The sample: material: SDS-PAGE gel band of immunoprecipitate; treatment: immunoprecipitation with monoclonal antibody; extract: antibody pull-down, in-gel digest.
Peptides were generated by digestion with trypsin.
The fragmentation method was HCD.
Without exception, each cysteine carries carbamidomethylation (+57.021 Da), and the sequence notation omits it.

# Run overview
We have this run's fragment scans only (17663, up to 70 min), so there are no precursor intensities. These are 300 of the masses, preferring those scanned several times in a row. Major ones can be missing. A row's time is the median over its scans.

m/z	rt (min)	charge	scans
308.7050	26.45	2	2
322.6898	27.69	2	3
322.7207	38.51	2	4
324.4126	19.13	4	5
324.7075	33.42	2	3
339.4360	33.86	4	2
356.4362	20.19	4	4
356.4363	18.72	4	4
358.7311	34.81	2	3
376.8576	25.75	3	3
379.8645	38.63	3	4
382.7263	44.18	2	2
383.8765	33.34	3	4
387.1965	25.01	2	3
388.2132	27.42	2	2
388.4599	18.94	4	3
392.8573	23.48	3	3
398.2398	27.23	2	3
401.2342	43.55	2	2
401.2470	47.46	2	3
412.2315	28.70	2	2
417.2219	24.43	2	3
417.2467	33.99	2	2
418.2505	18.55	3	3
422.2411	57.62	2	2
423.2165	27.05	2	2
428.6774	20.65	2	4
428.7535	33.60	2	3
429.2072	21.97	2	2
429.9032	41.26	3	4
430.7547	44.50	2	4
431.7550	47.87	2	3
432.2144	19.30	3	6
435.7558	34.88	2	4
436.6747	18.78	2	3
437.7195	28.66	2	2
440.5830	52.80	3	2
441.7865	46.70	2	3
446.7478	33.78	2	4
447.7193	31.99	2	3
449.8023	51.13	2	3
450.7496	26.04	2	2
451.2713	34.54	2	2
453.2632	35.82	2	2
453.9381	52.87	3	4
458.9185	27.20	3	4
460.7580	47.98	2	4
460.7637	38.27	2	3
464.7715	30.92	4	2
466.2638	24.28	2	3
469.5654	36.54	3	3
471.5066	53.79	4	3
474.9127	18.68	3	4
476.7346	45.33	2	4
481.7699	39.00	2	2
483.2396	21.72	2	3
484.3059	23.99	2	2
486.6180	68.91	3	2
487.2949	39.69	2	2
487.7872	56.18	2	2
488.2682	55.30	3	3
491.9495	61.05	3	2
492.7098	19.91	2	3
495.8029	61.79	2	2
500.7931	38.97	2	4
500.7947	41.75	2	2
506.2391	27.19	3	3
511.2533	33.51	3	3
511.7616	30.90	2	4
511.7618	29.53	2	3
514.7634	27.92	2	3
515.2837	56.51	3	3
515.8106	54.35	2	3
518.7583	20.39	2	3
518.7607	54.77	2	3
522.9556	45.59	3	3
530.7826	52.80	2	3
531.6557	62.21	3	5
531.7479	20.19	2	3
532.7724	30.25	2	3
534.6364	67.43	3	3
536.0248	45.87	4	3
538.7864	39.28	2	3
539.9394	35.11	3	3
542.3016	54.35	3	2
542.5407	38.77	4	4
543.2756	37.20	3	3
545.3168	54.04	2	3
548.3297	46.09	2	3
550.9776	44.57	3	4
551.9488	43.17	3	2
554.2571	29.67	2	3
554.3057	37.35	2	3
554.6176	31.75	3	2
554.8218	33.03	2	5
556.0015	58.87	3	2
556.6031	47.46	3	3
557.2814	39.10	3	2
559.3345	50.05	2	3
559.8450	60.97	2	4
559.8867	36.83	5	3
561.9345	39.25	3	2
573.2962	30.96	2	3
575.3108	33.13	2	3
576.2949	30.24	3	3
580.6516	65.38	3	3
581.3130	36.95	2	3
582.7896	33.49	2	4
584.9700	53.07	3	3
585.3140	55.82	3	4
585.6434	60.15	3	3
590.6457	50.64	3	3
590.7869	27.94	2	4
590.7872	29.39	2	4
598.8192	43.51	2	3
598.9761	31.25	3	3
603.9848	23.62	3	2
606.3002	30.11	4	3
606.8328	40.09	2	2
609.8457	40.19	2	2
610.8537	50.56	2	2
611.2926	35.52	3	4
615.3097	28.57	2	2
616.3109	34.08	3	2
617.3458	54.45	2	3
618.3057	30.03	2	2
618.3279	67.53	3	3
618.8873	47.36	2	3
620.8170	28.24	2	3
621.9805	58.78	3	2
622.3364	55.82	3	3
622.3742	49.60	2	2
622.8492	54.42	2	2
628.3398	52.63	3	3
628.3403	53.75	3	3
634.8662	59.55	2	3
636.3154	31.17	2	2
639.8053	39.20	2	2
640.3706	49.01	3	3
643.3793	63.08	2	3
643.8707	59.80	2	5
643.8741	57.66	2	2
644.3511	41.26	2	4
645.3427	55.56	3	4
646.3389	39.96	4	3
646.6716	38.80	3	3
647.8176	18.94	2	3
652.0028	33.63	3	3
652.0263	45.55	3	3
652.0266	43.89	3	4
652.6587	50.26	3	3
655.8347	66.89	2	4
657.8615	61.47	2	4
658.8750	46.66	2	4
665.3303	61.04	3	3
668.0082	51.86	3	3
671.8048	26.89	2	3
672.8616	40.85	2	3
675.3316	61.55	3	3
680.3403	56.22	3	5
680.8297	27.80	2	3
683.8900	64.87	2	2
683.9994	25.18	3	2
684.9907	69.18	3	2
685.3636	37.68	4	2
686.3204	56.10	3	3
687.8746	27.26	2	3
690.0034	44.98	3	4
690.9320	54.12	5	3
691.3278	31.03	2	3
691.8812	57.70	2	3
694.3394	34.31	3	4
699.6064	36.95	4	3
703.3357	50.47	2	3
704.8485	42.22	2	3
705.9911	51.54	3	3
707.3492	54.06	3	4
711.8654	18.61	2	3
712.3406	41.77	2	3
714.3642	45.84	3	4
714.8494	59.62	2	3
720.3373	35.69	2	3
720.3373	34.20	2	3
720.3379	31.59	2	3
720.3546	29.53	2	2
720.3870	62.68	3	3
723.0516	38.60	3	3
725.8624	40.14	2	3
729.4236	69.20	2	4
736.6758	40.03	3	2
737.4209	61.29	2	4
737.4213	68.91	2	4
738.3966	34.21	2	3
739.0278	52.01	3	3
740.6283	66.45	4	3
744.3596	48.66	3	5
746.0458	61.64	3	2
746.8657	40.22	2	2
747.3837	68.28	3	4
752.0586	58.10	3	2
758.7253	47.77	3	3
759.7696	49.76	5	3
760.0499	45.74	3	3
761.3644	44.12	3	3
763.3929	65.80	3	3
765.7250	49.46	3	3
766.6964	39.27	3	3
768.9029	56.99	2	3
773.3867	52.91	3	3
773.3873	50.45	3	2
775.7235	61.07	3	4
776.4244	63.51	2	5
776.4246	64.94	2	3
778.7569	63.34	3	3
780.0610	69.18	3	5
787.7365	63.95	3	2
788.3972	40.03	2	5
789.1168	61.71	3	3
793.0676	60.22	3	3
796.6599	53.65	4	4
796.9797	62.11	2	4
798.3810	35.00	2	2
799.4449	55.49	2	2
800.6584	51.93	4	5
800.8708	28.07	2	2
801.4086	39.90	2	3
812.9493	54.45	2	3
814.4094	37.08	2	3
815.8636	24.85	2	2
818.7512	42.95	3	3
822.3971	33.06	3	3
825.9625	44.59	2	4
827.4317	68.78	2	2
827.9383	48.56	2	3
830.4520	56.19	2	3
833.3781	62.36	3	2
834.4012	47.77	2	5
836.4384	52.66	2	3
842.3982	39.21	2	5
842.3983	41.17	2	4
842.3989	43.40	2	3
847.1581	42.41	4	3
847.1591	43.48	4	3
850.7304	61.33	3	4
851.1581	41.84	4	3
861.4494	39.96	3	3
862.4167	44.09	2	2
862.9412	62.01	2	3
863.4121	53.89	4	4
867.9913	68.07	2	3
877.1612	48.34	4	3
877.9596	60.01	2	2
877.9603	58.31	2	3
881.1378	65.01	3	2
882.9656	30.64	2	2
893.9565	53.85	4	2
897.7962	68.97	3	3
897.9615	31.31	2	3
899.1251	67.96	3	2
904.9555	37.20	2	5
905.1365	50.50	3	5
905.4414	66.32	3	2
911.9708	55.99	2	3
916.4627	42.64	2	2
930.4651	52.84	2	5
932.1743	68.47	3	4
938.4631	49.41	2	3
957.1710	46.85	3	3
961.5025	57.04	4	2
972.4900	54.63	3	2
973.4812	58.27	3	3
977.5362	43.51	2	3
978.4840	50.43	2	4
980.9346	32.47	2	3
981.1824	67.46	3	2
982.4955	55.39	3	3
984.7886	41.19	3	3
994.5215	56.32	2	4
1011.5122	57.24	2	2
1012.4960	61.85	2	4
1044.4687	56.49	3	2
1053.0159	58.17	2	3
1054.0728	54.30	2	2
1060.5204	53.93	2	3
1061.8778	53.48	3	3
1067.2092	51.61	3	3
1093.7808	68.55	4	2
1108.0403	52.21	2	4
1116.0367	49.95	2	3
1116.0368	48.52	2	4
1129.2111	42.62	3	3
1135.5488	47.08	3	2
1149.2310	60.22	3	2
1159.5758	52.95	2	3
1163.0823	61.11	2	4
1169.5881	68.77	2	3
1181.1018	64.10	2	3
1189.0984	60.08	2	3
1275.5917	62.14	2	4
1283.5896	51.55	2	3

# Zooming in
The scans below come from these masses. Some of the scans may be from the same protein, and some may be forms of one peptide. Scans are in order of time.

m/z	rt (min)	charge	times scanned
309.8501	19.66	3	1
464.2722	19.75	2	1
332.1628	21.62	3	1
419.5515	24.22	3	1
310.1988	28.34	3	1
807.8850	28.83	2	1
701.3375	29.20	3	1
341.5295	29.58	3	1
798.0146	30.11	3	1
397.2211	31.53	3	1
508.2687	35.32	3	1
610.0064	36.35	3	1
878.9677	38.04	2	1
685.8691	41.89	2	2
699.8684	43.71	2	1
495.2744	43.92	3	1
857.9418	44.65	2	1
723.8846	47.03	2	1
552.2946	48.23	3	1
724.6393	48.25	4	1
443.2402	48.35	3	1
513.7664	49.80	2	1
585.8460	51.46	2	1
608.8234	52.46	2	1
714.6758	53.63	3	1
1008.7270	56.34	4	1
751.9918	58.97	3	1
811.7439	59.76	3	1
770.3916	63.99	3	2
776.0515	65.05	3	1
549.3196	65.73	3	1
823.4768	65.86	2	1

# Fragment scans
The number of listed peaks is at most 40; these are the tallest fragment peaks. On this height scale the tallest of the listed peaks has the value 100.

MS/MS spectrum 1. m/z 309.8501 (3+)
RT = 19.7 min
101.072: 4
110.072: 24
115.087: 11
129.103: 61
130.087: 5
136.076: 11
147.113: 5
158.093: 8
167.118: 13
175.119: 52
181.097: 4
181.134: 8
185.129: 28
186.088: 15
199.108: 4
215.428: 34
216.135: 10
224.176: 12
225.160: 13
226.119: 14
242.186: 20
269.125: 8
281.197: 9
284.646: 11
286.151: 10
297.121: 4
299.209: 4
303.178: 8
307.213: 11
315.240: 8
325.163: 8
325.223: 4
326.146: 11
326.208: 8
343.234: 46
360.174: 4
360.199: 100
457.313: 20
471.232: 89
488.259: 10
Match: KLTPQGQR
Confidence in the match: near certain
What each peak is: 175.12: y1 +R, 303.18: y2 +Q, 360.20: y3 +G, 488.26: y4 +Q, 242.19: b2 +KL, 343.23: b3 +T, 158.09: y1-NH3, 286.15: y2-NH3, 471.23: y4-NH3, 284.65: y5-NH3++, 224.18: b2-H2O, 225.16: b2-NH3, 325.22: b3-H2O, 326.21: b3-NH3, 315.24: a3, 181.10: internal-TP-H2O, 186.09: internal-QG, 199.11: internal-TP, 226.12: internal-PQ, 101.07: imm Q

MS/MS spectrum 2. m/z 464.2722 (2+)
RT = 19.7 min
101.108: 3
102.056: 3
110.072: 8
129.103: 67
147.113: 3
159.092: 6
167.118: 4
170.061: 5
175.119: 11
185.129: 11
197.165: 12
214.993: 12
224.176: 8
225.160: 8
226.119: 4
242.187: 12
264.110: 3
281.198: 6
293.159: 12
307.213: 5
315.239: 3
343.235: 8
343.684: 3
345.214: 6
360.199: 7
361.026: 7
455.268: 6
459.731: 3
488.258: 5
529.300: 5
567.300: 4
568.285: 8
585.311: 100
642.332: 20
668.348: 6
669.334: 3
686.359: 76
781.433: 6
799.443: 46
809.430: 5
The same neutral mass as scan 1, in a different charge state and at about the same time. The peaks in common include scan 1's b2, b3, y1, y3 and y4.
Match: KLTPQGQR
Confidence in the match: near certain
What each peak is: 175.12: y1 +R, 360.20: y3 +GQ, 488.26: y4 +Q, 585.31: y5 +P, 293.16: y5++, 686.36: y6 +T, 343.68: y6++, 799.44: y7 +L, 242.19: b2 +KL, 343.24: b3 +T, 568.29: y5-NH3, 668.35: y6-H2O, 669.33: y6-NH3, 781.43: y7-H2O, 224.18: b2-H2O, 225.16: b2-NH3, 101.11: a1, 315.24: a3, 455.27: precursor-H2O++, 226.12: internal-PQ

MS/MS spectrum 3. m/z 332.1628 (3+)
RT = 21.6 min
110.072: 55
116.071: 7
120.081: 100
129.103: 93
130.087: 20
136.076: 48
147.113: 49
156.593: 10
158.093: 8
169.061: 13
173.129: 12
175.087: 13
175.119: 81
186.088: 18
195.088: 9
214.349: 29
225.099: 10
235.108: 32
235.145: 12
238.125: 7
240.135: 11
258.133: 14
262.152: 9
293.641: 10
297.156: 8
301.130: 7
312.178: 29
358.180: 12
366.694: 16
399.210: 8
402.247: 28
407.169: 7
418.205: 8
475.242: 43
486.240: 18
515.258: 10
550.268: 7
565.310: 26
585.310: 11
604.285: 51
Match: DFKEYHR
Confidence in the match: near certain
What each peak is: 175.12: y1 +R, 312.18: y2 +H, 156.59: y2++, 475.24: y3 +Y, 238.13: y3++, 604.29: y4 +E, 366.69: y5++ +K, 158.09: y1-NH3, 293.64: y4-H2O++, 358.18: y5-NH3++, 235.11: a2, 301.13: internal-YH, 110.07: imm H, 120.08: imm F, 136.08: imm Y

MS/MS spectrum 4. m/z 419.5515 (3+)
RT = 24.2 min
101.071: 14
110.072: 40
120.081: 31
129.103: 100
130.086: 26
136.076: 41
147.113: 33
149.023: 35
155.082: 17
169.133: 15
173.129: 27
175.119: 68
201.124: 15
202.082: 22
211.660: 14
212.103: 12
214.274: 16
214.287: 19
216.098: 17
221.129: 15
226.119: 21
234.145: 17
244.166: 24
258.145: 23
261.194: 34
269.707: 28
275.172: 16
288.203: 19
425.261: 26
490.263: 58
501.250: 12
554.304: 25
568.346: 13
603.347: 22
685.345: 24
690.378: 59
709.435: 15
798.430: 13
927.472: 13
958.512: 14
Match: SNKEIMEHIR
Confidence in the match: near certain
What each peak is: 175.12: y1 +R, 288.20: y2 +I, 425.26: y3 +H, 554.30: y4 +E, 685.35: y5 +M, 798.43: y6 +I, 927.47: y7 +E, 202.08: b2 +SN, 110.07: imm H

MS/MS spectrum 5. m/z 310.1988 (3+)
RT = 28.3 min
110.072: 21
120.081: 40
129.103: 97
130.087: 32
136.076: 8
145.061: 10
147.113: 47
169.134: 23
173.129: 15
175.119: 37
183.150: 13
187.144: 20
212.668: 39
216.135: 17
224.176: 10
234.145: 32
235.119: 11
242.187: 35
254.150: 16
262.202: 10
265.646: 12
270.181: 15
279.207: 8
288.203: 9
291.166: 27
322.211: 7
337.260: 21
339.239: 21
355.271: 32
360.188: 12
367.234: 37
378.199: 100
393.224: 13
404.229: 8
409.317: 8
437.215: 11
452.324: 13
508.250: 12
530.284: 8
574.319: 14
Match: LKIPVSGSK
Confidence in the match: near certain
What each peak is: 147.11: y1 +K, 234.15: y2 +S, 291.17: y3 +G, 378.20: y4 +S, 574.32: y6 +PV, 242.19: b2 +LK, 355.27: b3 +I, 452.32: b4 +P, 129.10: y1-H2O, 130.09: y1-NH3, 216.14: y2-H2O, 360.19: y4-H2O, 224.18: b2-H2O, 337.26: b3-H2O, 169.13: b3-H2O++, 145.06: internal-SG, 339.24: internal-KIP

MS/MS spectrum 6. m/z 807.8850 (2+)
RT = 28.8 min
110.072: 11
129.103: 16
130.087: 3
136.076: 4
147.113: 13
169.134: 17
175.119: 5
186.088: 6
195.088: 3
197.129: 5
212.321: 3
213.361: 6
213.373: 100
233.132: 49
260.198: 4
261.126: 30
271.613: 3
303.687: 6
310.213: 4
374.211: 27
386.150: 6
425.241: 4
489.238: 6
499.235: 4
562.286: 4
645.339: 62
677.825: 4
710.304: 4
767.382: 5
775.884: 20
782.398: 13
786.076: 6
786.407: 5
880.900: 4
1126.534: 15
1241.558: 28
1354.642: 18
Match: M(ox)LLDSEQHPCQLK
Confidence in the match: near certain
What each peak is: 147.11: y1 +K, 260.20: y2 +L, 645.34: y5 +PCQ, 782.40: y6 +H, 1126.53: y9 +SEQ, 1241.56: y10 +D, 1354.64: y11 +L, 677.83: y11++, 261.13: b2 +M(ox)L, 374.21: b3 +L, 489.24: b4 +D, 129.10: y1-H2O, 130.09: y1-NH3, 197.13: b2-CH4SO, 310.21: b3-CH4SO, 425.24: b4-CH4SO, 233.13: a2, 775.88: precursor-CH4SO++, 386.15: internal-PCQ, 499.24: internal-PCQL, 110.07: imm H

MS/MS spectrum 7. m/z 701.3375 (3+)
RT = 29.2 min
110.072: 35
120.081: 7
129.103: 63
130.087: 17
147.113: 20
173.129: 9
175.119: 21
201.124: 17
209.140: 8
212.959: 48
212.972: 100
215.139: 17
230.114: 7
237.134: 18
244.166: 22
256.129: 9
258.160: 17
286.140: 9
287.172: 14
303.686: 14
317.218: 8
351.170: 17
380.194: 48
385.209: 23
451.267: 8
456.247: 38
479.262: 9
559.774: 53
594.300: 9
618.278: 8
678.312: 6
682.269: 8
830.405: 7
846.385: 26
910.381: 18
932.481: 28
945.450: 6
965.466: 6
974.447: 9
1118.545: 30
Match: LEHVVEEEKVDISEDGM(ox)K
Confidence in the match: very likely
What each peak is: 147.11: y1 +K, 351.17: y3 +GM(ox), 682.27: y6 +SED, 910.38: y8 +DI, 380.19: b3 +LEH, 479.26: b4 +V, 965.47: b8, 129.10: y1-H2O, 130.09: y1-NH3, 287.17: y3-CH4SO, 618.28: y6-CH4SO, 846.39: y8-CH4SO, 945.45: y9-CH4SO, 215.14: a2, 451.27: a4, 110.07: imm H

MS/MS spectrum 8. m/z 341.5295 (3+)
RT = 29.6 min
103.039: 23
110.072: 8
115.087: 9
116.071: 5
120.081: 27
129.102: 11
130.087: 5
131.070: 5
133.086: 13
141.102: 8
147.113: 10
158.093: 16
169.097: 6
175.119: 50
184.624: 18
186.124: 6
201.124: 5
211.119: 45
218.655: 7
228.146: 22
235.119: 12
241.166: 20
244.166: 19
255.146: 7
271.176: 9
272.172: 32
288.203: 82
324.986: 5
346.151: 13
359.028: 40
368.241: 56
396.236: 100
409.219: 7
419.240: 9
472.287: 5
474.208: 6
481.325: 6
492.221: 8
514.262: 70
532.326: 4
Match: KKDHEPLR
Confidence in the match: very likely
What each peak is: 175.12: y1 +R, 288.20: y2 +L, 129.10: b2++ +KK, 255.15: b4++ +DH, 158.09: y1-NH3, 271.18: y2-NH3, 110.07: imm H

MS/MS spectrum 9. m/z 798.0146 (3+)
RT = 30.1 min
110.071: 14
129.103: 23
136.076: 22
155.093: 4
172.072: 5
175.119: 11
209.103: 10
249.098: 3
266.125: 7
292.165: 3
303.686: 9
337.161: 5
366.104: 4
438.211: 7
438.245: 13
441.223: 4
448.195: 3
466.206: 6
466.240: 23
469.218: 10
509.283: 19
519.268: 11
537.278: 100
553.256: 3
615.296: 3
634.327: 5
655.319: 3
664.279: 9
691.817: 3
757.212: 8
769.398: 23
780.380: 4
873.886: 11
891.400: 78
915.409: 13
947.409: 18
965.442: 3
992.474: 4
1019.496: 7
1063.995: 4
Match: GNNNVM(ox)SNYEAYKPSTGAMGDR
Confidence in the match: very likely
What each peak is: 175.12: y1 +R, 891.40: y9, 1019.50: y10 +K, 691.82: y13++ +EAY, 873.89: y16++ +SNY, 947.41: y17++ +M(ox), 172.07: b2 +GN, 915.41: y17-CH4SO++, 136.08: imm Y

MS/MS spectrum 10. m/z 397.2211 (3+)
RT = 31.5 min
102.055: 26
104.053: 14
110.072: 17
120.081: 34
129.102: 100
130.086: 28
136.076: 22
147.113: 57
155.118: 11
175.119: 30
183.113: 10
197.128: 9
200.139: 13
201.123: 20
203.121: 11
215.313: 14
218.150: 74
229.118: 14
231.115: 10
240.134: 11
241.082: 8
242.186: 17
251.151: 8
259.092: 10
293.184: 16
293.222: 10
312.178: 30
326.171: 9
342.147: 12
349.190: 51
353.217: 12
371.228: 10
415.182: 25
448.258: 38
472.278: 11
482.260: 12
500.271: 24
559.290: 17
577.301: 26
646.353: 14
Match: LKEEIEVMAK
Confidence in the match: near certain
What each peak is: 147.11: y1 +K, 218.15: y2 +A, 349.19: y3 +M, 448.26: y4 +V, 577.30: y5 +E, 242.19: b2 +LK, 371.23: b3 +E, 500.27: b4 +E, 129.10: y1-H2O, 130.09: y1-NH3, 200.14: y2-H2O, 201.12: y2-NH3, 559.29: y5-H2O, 353.22: b3-H2O, 482.26: b4-H2O, 472.28: a4, 203.12: internal-VM-CO, 229.12: internal-EV, 231.12: internal-VM, 241.08: internal-EE-H2O, 259.09: internal-EE, 102.06: imm E, 104.05: imm M

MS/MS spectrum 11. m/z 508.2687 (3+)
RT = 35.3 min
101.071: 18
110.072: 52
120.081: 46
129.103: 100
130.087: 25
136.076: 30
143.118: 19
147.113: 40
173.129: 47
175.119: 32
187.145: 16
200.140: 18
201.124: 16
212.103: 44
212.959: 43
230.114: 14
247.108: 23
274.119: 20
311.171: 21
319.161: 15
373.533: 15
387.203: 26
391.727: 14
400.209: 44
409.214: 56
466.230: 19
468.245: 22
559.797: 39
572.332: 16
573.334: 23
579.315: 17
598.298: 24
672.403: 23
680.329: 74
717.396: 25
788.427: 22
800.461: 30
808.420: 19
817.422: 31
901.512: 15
Match: QYLPNVKPDSSFK
Confidence in the match: very likely
What each peak is: 147.11: y1 +K, 468.25: y4 +SSF, 680.33: y6 +PD, 808.42: y7 +K, 559.80: y10++ +PNV, 373.53: y10+++, 129.10: y1-H2O, 130.09: y1-NH3, 274.12: b2-H2O, 387.20: b3-H2O, 598.30: b5-H2O, 101.07: a1, 311.17: internal-PNV, 120.08: imm F, 136.08: imm Y

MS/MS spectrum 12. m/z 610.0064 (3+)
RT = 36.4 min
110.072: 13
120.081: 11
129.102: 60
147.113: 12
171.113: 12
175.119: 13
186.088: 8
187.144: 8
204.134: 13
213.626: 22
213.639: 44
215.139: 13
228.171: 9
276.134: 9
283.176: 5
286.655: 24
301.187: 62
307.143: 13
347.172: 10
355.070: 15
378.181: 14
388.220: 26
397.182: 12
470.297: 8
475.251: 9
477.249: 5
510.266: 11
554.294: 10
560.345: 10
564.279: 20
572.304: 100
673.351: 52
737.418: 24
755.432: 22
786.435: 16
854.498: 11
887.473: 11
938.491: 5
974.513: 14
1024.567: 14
Match: VKLESPTVSTLTPSSPGK
Confidence in the match: near certain
What each peak is: 147.11: y1 +K, 204.13: y2 +G, 301.19: y3 +P, 388.22: y4 +S, 475.25: y5 +S, 572.30: y6 +P, 286.66: y6++, 673.35: y7 +T, 786.44: y8 +L, 974.51: y10 +ST, 228.17: b2 +VK, 470.30: b4 +LE, 755.43: b7 +SPT, 854.50: b8 +V, 129.10: y1-H2O, 283.18: y3-H2O, 554.29: y6-H2O, 737.42: b7-H2O, 1024.57: b10-H2O, 187.14: internal-TL-CO, 215.14: internal-TL

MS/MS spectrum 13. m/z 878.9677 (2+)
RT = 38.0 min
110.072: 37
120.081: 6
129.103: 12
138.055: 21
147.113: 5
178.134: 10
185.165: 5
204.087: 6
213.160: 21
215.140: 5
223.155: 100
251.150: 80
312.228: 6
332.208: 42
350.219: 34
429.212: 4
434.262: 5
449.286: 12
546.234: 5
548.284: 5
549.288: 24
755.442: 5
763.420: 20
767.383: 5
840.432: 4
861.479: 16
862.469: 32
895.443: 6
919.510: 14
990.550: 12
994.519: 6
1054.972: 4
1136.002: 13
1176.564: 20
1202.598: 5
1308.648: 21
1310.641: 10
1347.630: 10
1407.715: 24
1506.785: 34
Match: HIVVSCAAGVTISSVEK
Confidence in the match: near certain
What each peak is: 147.11: y1 +K, 549.29: y5, 763.42: y7 +TI, 919.51: y9 +GV, 990.55: y10 +A, 1308.65: y13 +SCA, 1407.72: y14 +V, 1506.79: y15 +V, 251.15: b2 +HI, 350.22: b3 +V, 449.29: b4 +V, 767.38: b7 +SCA, 895.44: b9 +AG, 994.52: b10 +V, 548.28: b11++ +T, 129.10: y1-H2O, 332.21: b3-H2O, 223.16: a2, 185.17: internal-IV-CO, 213.16: internal-IV, 215.14: internal-TI, 312.23: internal-IVV, 110.07: imm H

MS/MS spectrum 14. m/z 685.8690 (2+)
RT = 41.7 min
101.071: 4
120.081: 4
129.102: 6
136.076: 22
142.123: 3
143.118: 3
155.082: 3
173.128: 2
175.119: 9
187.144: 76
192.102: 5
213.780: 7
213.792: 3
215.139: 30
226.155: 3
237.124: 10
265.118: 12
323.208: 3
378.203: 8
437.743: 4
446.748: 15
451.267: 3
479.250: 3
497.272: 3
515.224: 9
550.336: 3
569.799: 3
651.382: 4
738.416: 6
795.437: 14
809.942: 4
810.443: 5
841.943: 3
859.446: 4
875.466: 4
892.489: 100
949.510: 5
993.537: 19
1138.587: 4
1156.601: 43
Match: TIYTPGSTVLYR
Confidence in the match: near certain
What each peak is: 175.12: y1 +R, 451.27: y3 +LY, 550.34: y4 +V, 651.38: y5 +T, 738.42: y6 +S, 795.44: y7 +G, 892.49: y8 +P, 446.75: y8++, 993.54: y9 +T, 497.27: y9++, 1156.60: y10 +Y, 215.14: b2 +TI, 378.20: b3 +Y, 479.25: b4 +T, 875.47: y8-NH3, 437.74: y8-H2O++, 1138.59: y10-H2O, 569.80: y10-H2O++, 187.14: a2, 155.08: internal-PG, 237.12: internal-YT-CO, 265.12: internal-YT, 136.08: imm Y

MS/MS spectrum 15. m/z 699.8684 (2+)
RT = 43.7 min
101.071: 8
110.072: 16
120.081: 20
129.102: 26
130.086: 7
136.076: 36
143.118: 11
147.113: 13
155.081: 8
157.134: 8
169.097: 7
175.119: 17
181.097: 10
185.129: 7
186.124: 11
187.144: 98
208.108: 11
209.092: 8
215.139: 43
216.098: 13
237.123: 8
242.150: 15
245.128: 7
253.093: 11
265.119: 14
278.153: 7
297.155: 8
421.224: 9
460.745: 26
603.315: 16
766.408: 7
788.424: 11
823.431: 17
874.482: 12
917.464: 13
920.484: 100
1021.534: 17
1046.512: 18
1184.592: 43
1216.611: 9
Against scan 14, this peptide measures about 28.00 Da heavier. Shared peaks include that scan's b2 and y1. Moved by the same mass, divided by the ion's charge: scan 14's y6 to 766.41, y7 to 823.43, y8 to 920.48, y8++ to 460.75, y9 to 1021.53.
Match: TIYTPGS(fo)TVLYR
Confidence in the match: toss-up
Other contenders: TIYTPGST(fo)VLYR (long shot)
What each peak is for the first candidate: 175.12: y1 +R, 766.41: y6, 823.43: y7 +G, 920.48: y8 +P, 460.75: y8++, 1021.53: y9 +T, 1184.59: y10 +Y, 215.14: b2 +TI, 187.14: a2, 155.08: internal-PG, 237.12: internal-YT-CO, 265.12: internal-YT, 136.08: imm Y

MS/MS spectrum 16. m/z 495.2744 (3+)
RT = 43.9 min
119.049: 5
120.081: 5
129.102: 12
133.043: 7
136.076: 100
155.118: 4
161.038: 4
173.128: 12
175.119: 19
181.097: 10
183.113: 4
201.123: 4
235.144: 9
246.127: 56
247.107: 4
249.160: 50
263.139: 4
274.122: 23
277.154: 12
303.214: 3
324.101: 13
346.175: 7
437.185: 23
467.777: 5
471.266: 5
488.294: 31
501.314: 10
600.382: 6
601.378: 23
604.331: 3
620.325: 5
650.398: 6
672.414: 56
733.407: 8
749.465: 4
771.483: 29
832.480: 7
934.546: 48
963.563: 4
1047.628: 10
Match: LYCIYVAIGQKR
Confidence in the match: near certain
What each peak is: 175.12: y1 +R, 303.21: y2 +K, 488.29: y4 +GQ, 601.38: y5 +I, 672.41: y6 +A, 771.48: y7 +V, 934.55: y8 +Y, 467.78: y8++, 1047.63: y9 +I, 604.33: y10++ +C, 277.15: b2 +LY, 437.19: b3 +C, 471.27: y4-NH3, 249.16: a2, 235.14: internal-YV-CO, 246.13: internal-CI-CO, 263.14: internal-YV, 274.12: internal-CI, 324.10: internal-YC, 133.04: imm C(cam), 136.08: imm Y

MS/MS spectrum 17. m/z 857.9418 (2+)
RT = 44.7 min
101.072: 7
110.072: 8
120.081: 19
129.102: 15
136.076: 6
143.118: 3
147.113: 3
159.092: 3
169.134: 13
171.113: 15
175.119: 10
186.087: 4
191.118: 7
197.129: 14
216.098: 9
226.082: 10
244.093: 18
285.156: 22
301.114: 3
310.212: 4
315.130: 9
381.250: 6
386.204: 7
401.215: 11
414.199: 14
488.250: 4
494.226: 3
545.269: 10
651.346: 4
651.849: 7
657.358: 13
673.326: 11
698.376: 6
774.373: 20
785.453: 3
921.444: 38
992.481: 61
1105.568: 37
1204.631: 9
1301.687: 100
Match: VANEPVLAFTQGSPER
Confidence in the match: near certain
What each peak is: 175.12: y1 +R, 401.22: y3 +PE, 488.25: y4 +S, 545.27: y5 +G, 673.33: y6 +Q, 774.37: y7 +T, 921.44: y8 +F, 992.48: y9 +A, 1105.57: y10 +L, 1204.63: y11 +V, 1301.69: y12 +P, 651.35: y12++, 171.11: b2 +VA, 285.16: b3 +N, 414.20: b4 +E, 494.23: b5-NH3, 143.12: a2, 386.20: a4, 169.13: internal-PV-CO, 186.09: internal-AN, 197.13: internal-PV, 216.10: internal-NE-CO, 226.08: internal-NE-H2O, 244.09: internal-NE, 310.21: internal-PVL, 315.13: internal-ANE, 381.25: internal-PVLA, 101.07: imm Q, 120.08: imm F

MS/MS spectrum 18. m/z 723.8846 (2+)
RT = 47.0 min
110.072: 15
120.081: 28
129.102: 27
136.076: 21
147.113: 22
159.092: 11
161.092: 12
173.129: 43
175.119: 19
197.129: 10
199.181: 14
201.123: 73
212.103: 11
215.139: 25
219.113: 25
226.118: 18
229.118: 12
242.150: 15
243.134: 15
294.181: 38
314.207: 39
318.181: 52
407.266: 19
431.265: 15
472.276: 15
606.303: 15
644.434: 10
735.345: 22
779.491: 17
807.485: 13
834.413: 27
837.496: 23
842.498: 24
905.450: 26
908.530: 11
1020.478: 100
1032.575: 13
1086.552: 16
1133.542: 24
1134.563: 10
Match: SLLIN(deam)AVEASCIR
Confidence in the match: near certain
What each peak is: 175.12: y1 +R, 606.30: y5, 735.35: y6 +E, 834.41: y7 +V, 905.45: y8 +A, 1020.48: y9 +N(deam), 201.12: b2 +SL, 314.21: b3 +L, 173.13: a2, 229.12: internal-IN(deam)

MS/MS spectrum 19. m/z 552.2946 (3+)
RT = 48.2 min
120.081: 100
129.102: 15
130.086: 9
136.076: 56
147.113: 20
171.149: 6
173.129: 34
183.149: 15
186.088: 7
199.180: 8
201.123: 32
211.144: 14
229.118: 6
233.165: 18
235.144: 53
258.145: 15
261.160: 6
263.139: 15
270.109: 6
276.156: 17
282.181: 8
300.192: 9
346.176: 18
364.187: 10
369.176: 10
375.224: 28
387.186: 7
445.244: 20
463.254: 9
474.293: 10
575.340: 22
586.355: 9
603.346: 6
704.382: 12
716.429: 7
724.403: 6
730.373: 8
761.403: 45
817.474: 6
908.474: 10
Match: FVTVQATFGTQ(deam)VVEK
Confidence in the match: near certain
What each peak is: 147.11: y1 +K, 276.16: y2 +E, 375.22: y3 +V, 474.29: y4 +V, 704.38: y6 +TQ(deam), 761.40: y7 +G, 908.47: y8 +F, 129.10: y1-H2O, 130.09: y1-NH3, 258.15: y2-H2O, 730.37: b7-NH3, 282.18: internal-VTV-H2O, 300.19: internal-VTV, 387.19: internal-GTQ(deam)V, 120.08: imm F

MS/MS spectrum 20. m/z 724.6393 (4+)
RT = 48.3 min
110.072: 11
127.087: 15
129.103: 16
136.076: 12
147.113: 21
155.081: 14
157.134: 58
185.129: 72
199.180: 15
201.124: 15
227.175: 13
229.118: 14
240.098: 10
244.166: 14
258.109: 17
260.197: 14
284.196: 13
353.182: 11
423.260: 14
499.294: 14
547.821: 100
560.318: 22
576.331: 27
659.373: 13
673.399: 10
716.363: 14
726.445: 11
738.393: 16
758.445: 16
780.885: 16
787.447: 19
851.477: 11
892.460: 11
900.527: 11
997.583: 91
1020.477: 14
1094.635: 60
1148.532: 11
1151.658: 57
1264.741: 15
Match: LAVEQLQSHPEAQEALGPPLNIHYLK
Confidence in the match: near certain
What each peak is: 147.11: y1 +K, 260.20: y2 +L, 423.26: y3 +Y, 560.32: y4 +H, 673.40: y5 +I, 787.45: y6 +N, 900.53: y7 +L, 997.58: y8 +P, 499.29: y8++, 1094.64: y9 +P, 547.82: y9++, 1151.66: y10 +G, 576.33: y10++, 1264.74: y11 +L, 185.13: b2 +LA, 284.20: b3 +V, 716.36: b13++, 780.89: b14++ +E, 129.10: y1-H2O, 892.46: b17-H2O++, 157.13: a2, 127.09: internal-GP-CO, 155.08: internal-GP, 201.12: internal-VE-CO, 229.12: internal-VE, 240.10: internal-EQ-H2O, 258.11: internal-EQ, 738.39: internal-PLNIHY, 110.07: imm H, 136.08: imm Y

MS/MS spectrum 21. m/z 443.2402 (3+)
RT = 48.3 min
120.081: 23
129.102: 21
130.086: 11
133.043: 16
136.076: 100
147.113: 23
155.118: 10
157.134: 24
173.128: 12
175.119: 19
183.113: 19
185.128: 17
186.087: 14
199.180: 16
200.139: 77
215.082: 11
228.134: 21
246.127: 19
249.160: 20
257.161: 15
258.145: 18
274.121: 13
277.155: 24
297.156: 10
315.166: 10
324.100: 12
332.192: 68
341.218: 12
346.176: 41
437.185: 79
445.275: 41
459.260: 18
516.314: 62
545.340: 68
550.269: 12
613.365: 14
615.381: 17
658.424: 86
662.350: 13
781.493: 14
Against scan 16, this peptide measures about 156.10 Da lighter. Recurring here: that scan's b2 and b3. Shifted by that mass: that scan's y2 to 147.11 (y1 here), y4 to 332.19 (y3 here), y5 to 445.28 (y4 here), y6 to 516.31 (y5 here), y7 to 615.38 (y6 here).
Match: LYCIYVAIGQK
Confidence in the match: near certain
What each peak is: 147.11: y1 +K, 332.19: y3 +GQ, 445.28: y4 +I, 516.31: y5 +A, 615.38: y6 +V, 277.16: b2 +LY, 437.19: b3 +C, 550.27: b4 +I, 129.10: y1-H2O, 130.09: y1-NH3, 257.16: y2-H2O, 258.15: y2-NH3, 315.17: y3-NH3, 249.16: a2, 157.13: internal-AI-CO, 185.13: internal-AI, 186.09: internal-GQ, 246.13: internal-CI-CO, 274.12: internal-CI, 324.10: internal-YC, 341.22: internal-VAIG, 133.04: imm C(cam), 136.08: imm Y

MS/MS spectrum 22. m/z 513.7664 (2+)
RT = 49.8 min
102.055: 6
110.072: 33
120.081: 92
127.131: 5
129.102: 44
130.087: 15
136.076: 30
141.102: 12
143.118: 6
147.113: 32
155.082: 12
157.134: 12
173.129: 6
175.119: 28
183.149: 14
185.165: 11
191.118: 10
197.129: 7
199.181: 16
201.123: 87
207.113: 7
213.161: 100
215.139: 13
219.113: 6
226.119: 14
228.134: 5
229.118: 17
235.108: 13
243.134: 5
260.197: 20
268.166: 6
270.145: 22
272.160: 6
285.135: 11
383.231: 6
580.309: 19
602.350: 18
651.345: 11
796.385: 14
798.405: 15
Match: DIFAAFNTK
Confidence in the match: near certain
What each peak is: 147.11: y1 +K, 580.31: y5, 651.35: y6 +A, 229.12: b2 +DI, 129.10: y1-H2O, 130.09: y1-NH3, 201.12: a2, 120.08: imm F

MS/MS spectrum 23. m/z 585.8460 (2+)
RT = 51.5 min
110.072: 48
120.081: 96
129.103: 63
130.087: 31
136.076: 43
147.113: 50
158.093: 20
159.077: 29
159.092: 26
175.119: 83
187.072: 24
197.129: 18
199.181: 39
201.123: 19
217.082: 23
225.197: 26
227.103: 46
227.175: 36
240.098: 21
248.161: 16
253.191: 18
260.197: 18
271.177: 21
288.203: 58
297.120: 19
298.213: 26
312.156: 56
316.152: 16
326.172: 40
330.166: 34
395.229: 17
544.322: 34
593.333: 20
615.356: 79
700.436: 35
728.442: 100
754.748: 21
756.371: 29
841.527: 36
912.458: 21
Match: not identified

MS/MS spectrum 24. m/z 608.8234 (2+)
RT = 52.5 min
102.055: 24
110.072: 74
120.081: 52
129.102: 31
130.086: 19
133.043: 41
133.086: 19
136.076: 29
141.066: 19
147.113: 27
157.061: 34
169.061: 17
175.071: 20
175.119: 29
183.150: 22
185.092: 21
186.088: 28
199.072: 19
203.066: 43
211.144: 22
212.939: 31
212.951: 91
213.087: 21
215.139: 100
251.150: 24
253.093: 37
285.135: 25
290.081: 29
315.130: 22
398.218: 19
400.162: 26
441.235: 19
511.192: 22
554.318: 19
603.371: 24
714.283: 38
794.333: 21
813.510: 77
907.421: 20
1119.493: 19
Match: SDSNPLTEILK
Confidence in the match: very likely
What each peak is: 147.11: y1 +K, 603.37: y5, 813.51: y7 +PL, 203.07: b2 +SD, 129.10: y1-H2O, 130.09: y1-NH3, 175.07: a2, 102.06: imm E

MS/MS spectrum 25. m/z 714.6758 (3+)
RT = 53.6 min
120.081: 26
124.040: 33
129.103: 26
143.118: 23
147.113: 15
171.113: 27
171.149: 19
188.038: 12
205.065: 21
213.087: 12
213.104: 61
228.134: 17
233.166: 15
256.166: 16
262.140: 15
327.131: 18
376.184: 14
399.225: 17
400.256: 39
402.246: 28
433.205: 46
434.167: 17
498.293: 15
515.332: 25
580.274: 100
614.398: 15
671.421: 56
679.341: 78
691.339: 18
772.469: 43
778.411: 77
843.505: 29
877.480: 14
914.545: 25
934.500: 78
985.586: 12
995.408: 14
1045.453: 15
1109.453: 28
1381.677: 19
Match: (ac)-FCPM(ox)ICREIVKNGTGSSK
Confidence in the match: toss-up
What each peak is: 147.11: y1 +K, 778.41: y8, 877.48: y9 +V, 129.10: y1-H2O, 120.08: imm F

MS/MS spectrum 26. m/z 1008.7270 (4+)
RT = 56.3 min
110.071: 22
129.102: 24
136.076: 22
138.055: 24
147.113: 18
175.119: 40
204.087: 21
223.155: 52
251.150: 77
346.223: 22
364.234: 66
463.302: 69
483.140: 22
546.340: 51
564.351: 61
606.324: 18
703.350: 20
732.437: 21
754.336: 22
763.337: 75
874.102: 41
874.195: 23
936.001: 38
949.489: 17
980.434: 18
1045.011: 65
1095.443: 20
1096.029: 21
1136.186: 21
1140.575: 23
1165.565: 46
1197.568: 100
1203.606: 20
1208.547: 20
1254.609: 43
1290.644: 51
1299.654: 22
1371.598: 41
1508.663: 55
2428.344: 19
Match: HLIVTPSGCGEQNMIGM(ox)TPTVIAVHYLDETEQW(diox)EK
Confidence in the match: long shot
Other contenders: HLIVTPSGCGEQNM(ox)IGMTPTVIAVHYLDETEQW(diox)EK (long shot)
What each peak is for the first candidate: 147.11: y1 +K, 1096.03: y18++, 1254.61: y21++ +IGM(ox), 251.15: b2 +HL, 364.23: b3 +I, 463.30: b4 +V, 564.35: b5 +T, 129.10: y1-H2O, 346.22: b3-H2O, 546.34: b5-H2O, 754.34: b14-NH3++, 223.16: a2, 110.07: imm H, 136.08: imm Y

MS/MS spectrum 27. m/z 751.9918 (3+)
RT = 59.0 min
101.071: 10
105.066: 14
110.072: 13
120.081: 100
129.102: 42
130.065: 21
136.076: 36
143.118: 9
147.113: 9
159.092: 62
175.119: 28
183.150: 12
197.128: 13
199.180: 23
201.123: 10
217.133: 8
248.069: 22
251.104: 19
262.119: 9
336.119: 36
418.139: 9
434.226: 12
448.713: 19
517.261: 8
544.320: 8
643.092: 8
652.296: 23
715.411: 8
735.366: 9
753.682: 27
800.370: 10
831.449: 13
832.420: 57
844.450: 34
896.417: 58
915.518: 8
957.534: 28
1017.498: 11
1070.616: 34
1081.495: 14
Match: SCSTFEQWFNAPFAM(ox)TGEK
Confidence in the match: very likely
What each peak is: 147.11: y1 +K, 434.23: y4 +TGE, 652.30: y6 +AM(ox), 896.42: y8 +PF, 448.71: y8++, 1081.50: y10 +NA, 248.07: b2 +SC, 129.10: y1-H2O, 517.26: y5-CH4SO, 735.37: y7-CH4SO, 832.42: y8-CH4SO, 1017.50: y10-CH4SO, 418.14: b4-H2O, 101.07: imm Q, 120.08: imm F, 159.09: imm W

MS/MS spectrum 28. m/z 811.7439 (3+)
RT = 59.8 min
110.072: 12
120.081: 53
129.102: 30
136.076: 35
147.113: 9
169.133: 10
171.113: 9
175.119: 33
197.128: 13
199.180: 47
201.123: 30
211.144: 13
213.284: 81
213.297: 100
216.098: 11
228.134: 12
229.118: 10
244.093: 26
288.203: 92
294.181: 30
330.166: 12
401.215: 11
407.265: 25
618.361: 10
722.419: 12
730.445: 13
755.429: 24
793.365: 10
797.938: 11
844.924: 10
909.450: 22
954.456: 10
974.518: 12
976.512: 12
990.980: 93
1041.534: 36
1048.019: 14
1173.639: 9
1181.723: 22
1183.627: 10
Match: EPLIYESDRDGAIEDIITDLR
Confidence in the match: very likely
What each peak is: 175.12: y1 +R, 288.20: y2 +L, 730.45: y6, 974.52: y8 +ED, 844.92: y15++, 909.45: y16++ +E, 990.98: y17++ +Y, 244.09: internal-DGA, 330.17: internal-ITD, 136.08: imm Y

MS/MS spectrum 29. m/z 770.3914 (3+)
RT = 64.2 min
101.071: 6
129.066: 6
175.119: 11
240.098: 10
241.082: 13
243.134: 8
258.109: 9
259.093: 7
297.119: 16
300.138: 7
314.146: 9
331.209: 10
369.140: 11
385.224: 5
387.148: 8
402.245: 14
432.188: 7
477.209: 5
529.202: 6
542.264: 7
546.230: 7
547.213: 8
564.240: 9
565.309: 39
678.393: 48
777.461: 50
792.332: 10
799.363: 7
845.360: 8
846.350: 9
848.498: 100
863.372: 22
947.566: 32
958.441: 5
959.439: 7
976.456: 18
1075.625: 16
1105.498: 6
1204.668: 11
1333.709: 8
Match: QGQYSPMAIEEQVAVIYAGVR
Confidence in the match: near certain
What each peak is: 175.12: y1 +R, 331.21: y3 +GV, 402.25: y4 +A, 565.31: y5 +Y, 678.39: y6 +I, 777.46: y7 +V, 848.50: y8 +A, 947.57: y9 +V, 1075.63: y10 +Q, 1204.67: y11 +E, 1333.71: y12 +E, 314.15: b3 +QGQ, 477.21: b4 +Y, 564.24: b5 +S, 792.33: b7 +PM, 863.37: b8 +A, 976.46: b9 +I, 1105.50: b10 +E, 385.22: y4-NH3, 297.12: b3-NH3, 546.23: b5-H2O, 547.21: b5-NH3, 845.36: b8-H2O, 846.35: b8-NH3, 958.44: b9-H2O, 101.07: a1, 129.07: internal-AG, 240.10: internal-EQ-H2O, 241.08: internal-EE-H2O, 243.13: internal-IE, 258.11: internal-EQ, 259.09: internal-EE, 300.14: internal-PMA, 369.14: internal-EEQ-H2O, 387.15: internal-EEQ, 542.26: internal-PMAIE

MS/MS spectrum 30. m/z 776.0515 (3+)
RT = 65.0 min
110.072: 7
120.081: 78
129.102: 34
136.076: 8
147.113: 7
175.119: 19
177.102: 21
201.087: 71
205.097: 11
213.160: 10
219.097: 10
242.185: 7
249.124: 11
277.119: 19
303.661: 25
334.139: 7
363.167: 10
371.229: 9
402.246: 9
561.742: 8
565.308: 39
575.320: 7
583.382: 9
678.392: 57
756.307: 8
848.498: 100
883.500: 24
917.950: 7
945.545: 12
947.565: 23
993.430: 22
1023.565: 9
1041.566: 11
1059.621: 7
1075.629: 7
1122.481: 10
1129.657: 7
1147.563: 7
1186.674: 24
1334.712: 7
Against scan 29, the neutral mass is about 16.98 Da heavier. Shared peaks include scan 29's y1, y4, y5, y6, y8, y9 and y10. Moved by the same mass: that scan's b9 to 993.43, b10 to 1122.48.
Match: QGQ(deam)YSPM(ox)AIEEQVAVIYAGVR
Confidence in the match: toss-up
Other contenders: Q(deam)GQYSPM(ox)AIEEQVAVIYAGVR (long shot)
What each peak is for the first candidate: 175.12: y1 +R, 402.25: y4 +AGV, 565.31: y5 +Y, 678.39: y6 +I, 848.50: y8 +AV, 947.57: y9 +V, 1075.63: y10 +Q, 993.43: b9, 1122.48: b10 +E, 213.16: internal-VI, 136.08: imm Y

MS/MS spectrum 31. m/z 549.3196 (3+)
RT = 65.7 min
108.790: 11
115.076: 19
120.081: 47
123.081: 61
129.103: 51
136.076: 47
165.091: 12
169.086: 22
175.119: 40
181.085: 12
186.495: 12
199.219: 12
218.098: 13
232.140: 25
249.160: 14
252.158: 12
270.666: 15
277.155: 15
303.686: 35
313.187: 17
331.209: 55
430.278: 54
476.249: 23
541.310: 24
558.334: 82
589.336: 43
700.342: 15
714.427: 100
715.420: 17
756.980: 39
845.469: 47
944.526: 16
Match: YLAQIIVMGVQVVGR
Confidence in the match: near certain
What each peak is: 175.12: y1 +R, 232.14: y2 +G, 331.21: y3 +V, 430.28: y4 +V, 558.33: y5 +Q, 714.43: y7 +GV, 845.47: y8 +M, 277.16: b2 +YL, 476.25: b4 +AQ, 589.34: b5 +I, 541.31: y5-NH3, 249.16: a2, 313.19: internal-LAQ, 136.08: imm Y

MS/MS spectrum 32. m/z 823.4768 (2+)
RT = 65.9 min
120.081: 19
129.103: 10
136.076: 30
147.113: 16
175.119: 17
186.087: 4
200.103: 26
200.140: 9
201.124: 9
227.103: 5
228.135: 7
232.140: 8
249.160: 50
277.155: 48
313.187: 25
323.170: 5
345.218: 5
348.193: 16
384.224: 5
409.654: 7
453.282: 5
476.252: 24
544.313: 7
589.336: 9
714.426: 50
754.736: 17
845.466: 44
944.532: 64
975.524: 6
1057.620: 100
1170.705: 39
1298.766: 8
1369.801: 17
Same neutral mass as scan 31, in a different charge state and at about the same time. Shared peaks include scan 31's b2, b4, b5, y1, y2, y7 and y8.
Match: YLAQIIVMGVQVVGR
Confidence in the match: near certain
What each peak is: 175.12: y1 +R, 232.14: y2 +G, 714.43: y7, 845.47: y8 +M, 944.53: y9 +V, 1057.62: y10 +I, 1170.71: y11 +I, 1298.77: y12 +Q, 1369.80: y13 +A, 277.16: b2 +YL, 348.19: b3 +A, 476.25: b4 +Q, 589.34: b5 +I, 249.16: a2, 200.10: internal-AQ, 200.14: internal-VQ-CO, 228.14: internal-VQ, 313.19: internal-LAQ, 384.22: internal-GVQV, 136.08: imm Y

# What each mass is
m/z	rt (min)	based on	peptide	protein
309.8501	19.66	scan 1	KLTPQGQR	RPS19
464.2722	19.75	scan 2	KLTPQGQR	RPS19
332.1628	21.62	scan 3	DFKEYHR	SMARCA4 (or a close relative)
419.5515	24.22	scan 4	SNKEIMEHIR	MRPS25
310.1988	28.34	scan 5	LKIPVSGSK	COA1
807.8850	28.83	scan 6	M(ox)LLDSEQHPCQLK	PYCR2
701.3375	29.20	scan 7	LEHVVEEEKVDISEDGM(ox)K	RFC5
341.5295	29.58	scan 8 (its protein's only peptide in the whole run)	KKDHEPLR	BRIP1 (rests on one peptide)
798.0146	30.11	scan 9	GNNNVM(ox)SNYEAYKPSTGAMGDR	DDX42
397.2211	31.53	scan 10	LKEEIEVMAK	ZMPSTE24
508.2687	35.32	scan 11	QYLPNVKPDSSFK	EMC1
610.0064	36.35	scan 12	VKLESPTVSTLTPSSPGK	PYCR2
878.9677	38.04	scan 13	HIVVSCAAGVTISSVEK	PYCR2
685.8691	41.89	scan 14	TIYTPGSTVLYR	C3
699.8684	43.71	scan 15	TIYTPGS(fo)TVLYR (site uncertain)	C3
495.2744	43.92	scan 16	LYCIYVAIGQKR	ATP5F1A
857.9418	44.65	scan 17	VANEPVLAFTQGSPER	ALDH4A1
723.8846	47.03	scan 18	SLLIN(deam)AVEASCIR	PYCR2 (or a close relative)
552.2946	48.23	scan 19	FVTVQATFGTQ(deam)VVEK	C3
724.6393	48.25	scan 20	LAVEQLQSHPEAQEALGPPLNIHYLK	COA1
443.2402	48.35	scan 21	LYCIYVAIGQK	ATP5F1A
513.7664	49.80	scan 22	DIFAAFNTK	COX18
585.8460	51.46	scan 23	not assigned	-
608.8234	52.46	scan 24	SDSNPLTEILK	RBM17
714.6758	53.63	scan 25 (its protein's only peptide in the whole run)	(ac)-FCPM(ox)ICREIVKNGTGSSK (uncertain)	SKP1-like protein 21 (A0A1D6JK98), if the peptide is right (rests on one peptide)
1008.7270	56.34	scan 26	HLIVTPSGCGEQNMIGM(ox)TPTVIAVHYLDETEQW(diox)EK (only a guess)	C3, if the peptide is right
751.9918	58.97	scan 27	SCSTFEQWFNAPFAM(ox)TGEK	SMARCA4
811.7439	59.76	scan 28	EPLIYESDRDGAIEDIITDLR	FMNL1
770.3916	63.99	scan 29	QGQYSPMAIEEQVAVIYAGVR	ATP5F1A
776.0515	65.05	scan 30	QGQ(deam)YSPM(ox)AIEEQVAVIYAGVR (site uncertain)	ATP5F1A
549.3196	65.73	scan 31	YLAQIIVMGVQVVGR	PAM16 (or a close relative)
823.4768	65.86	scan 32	YLAQIIVMGVQVVGR	PAM16 (or a close relative)

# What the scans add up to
- Scans 3 and 27: 2 peptides of SWI/SNF-related matrix-associated actin-dependent regulator of chromatin subfamily A member 4 (SMARCA4, P51532, Homo sapiens). These scans cover residues 485-491 and 935-953 of its 1647 residues. 1 of the peptides could also come from a close relative.
- Scans 5 and 20: 2 peptides of Cytochrome c oxidase assembly factor 1 homolog (COA1, Q9GZY4, Homo sapiens). These scans cover residues 49-74 and 89-97 of its 146 residues.
- Scans 6, 12, 13 and 18: 4 peptides of Pyrroline-5-carboxylate reductase 2 (PYCR2, Q96C36, Homo sapiens). These scans cover residues 90-106, 216-228, 252-264 and 290-307 of its 320 residues. 1 of the peptides could also come from a close relative.
- Scans 14, 15 and 19: 2 peptides of Complement C3 (C3, P01024, Homo sapiens). These scans cover residues 105-119 and 137-148 of its 1663 residues. Scan 26 may belong here too.
- Scans 16, 21, 29 and 30: 3 peptides of ATP synthase F(1) complex subunit alpha, mitochondrial (ATP5F1A, P25705, Homo sapiens). These scans cover residues 242-253 and 473-493 of its 553 residues.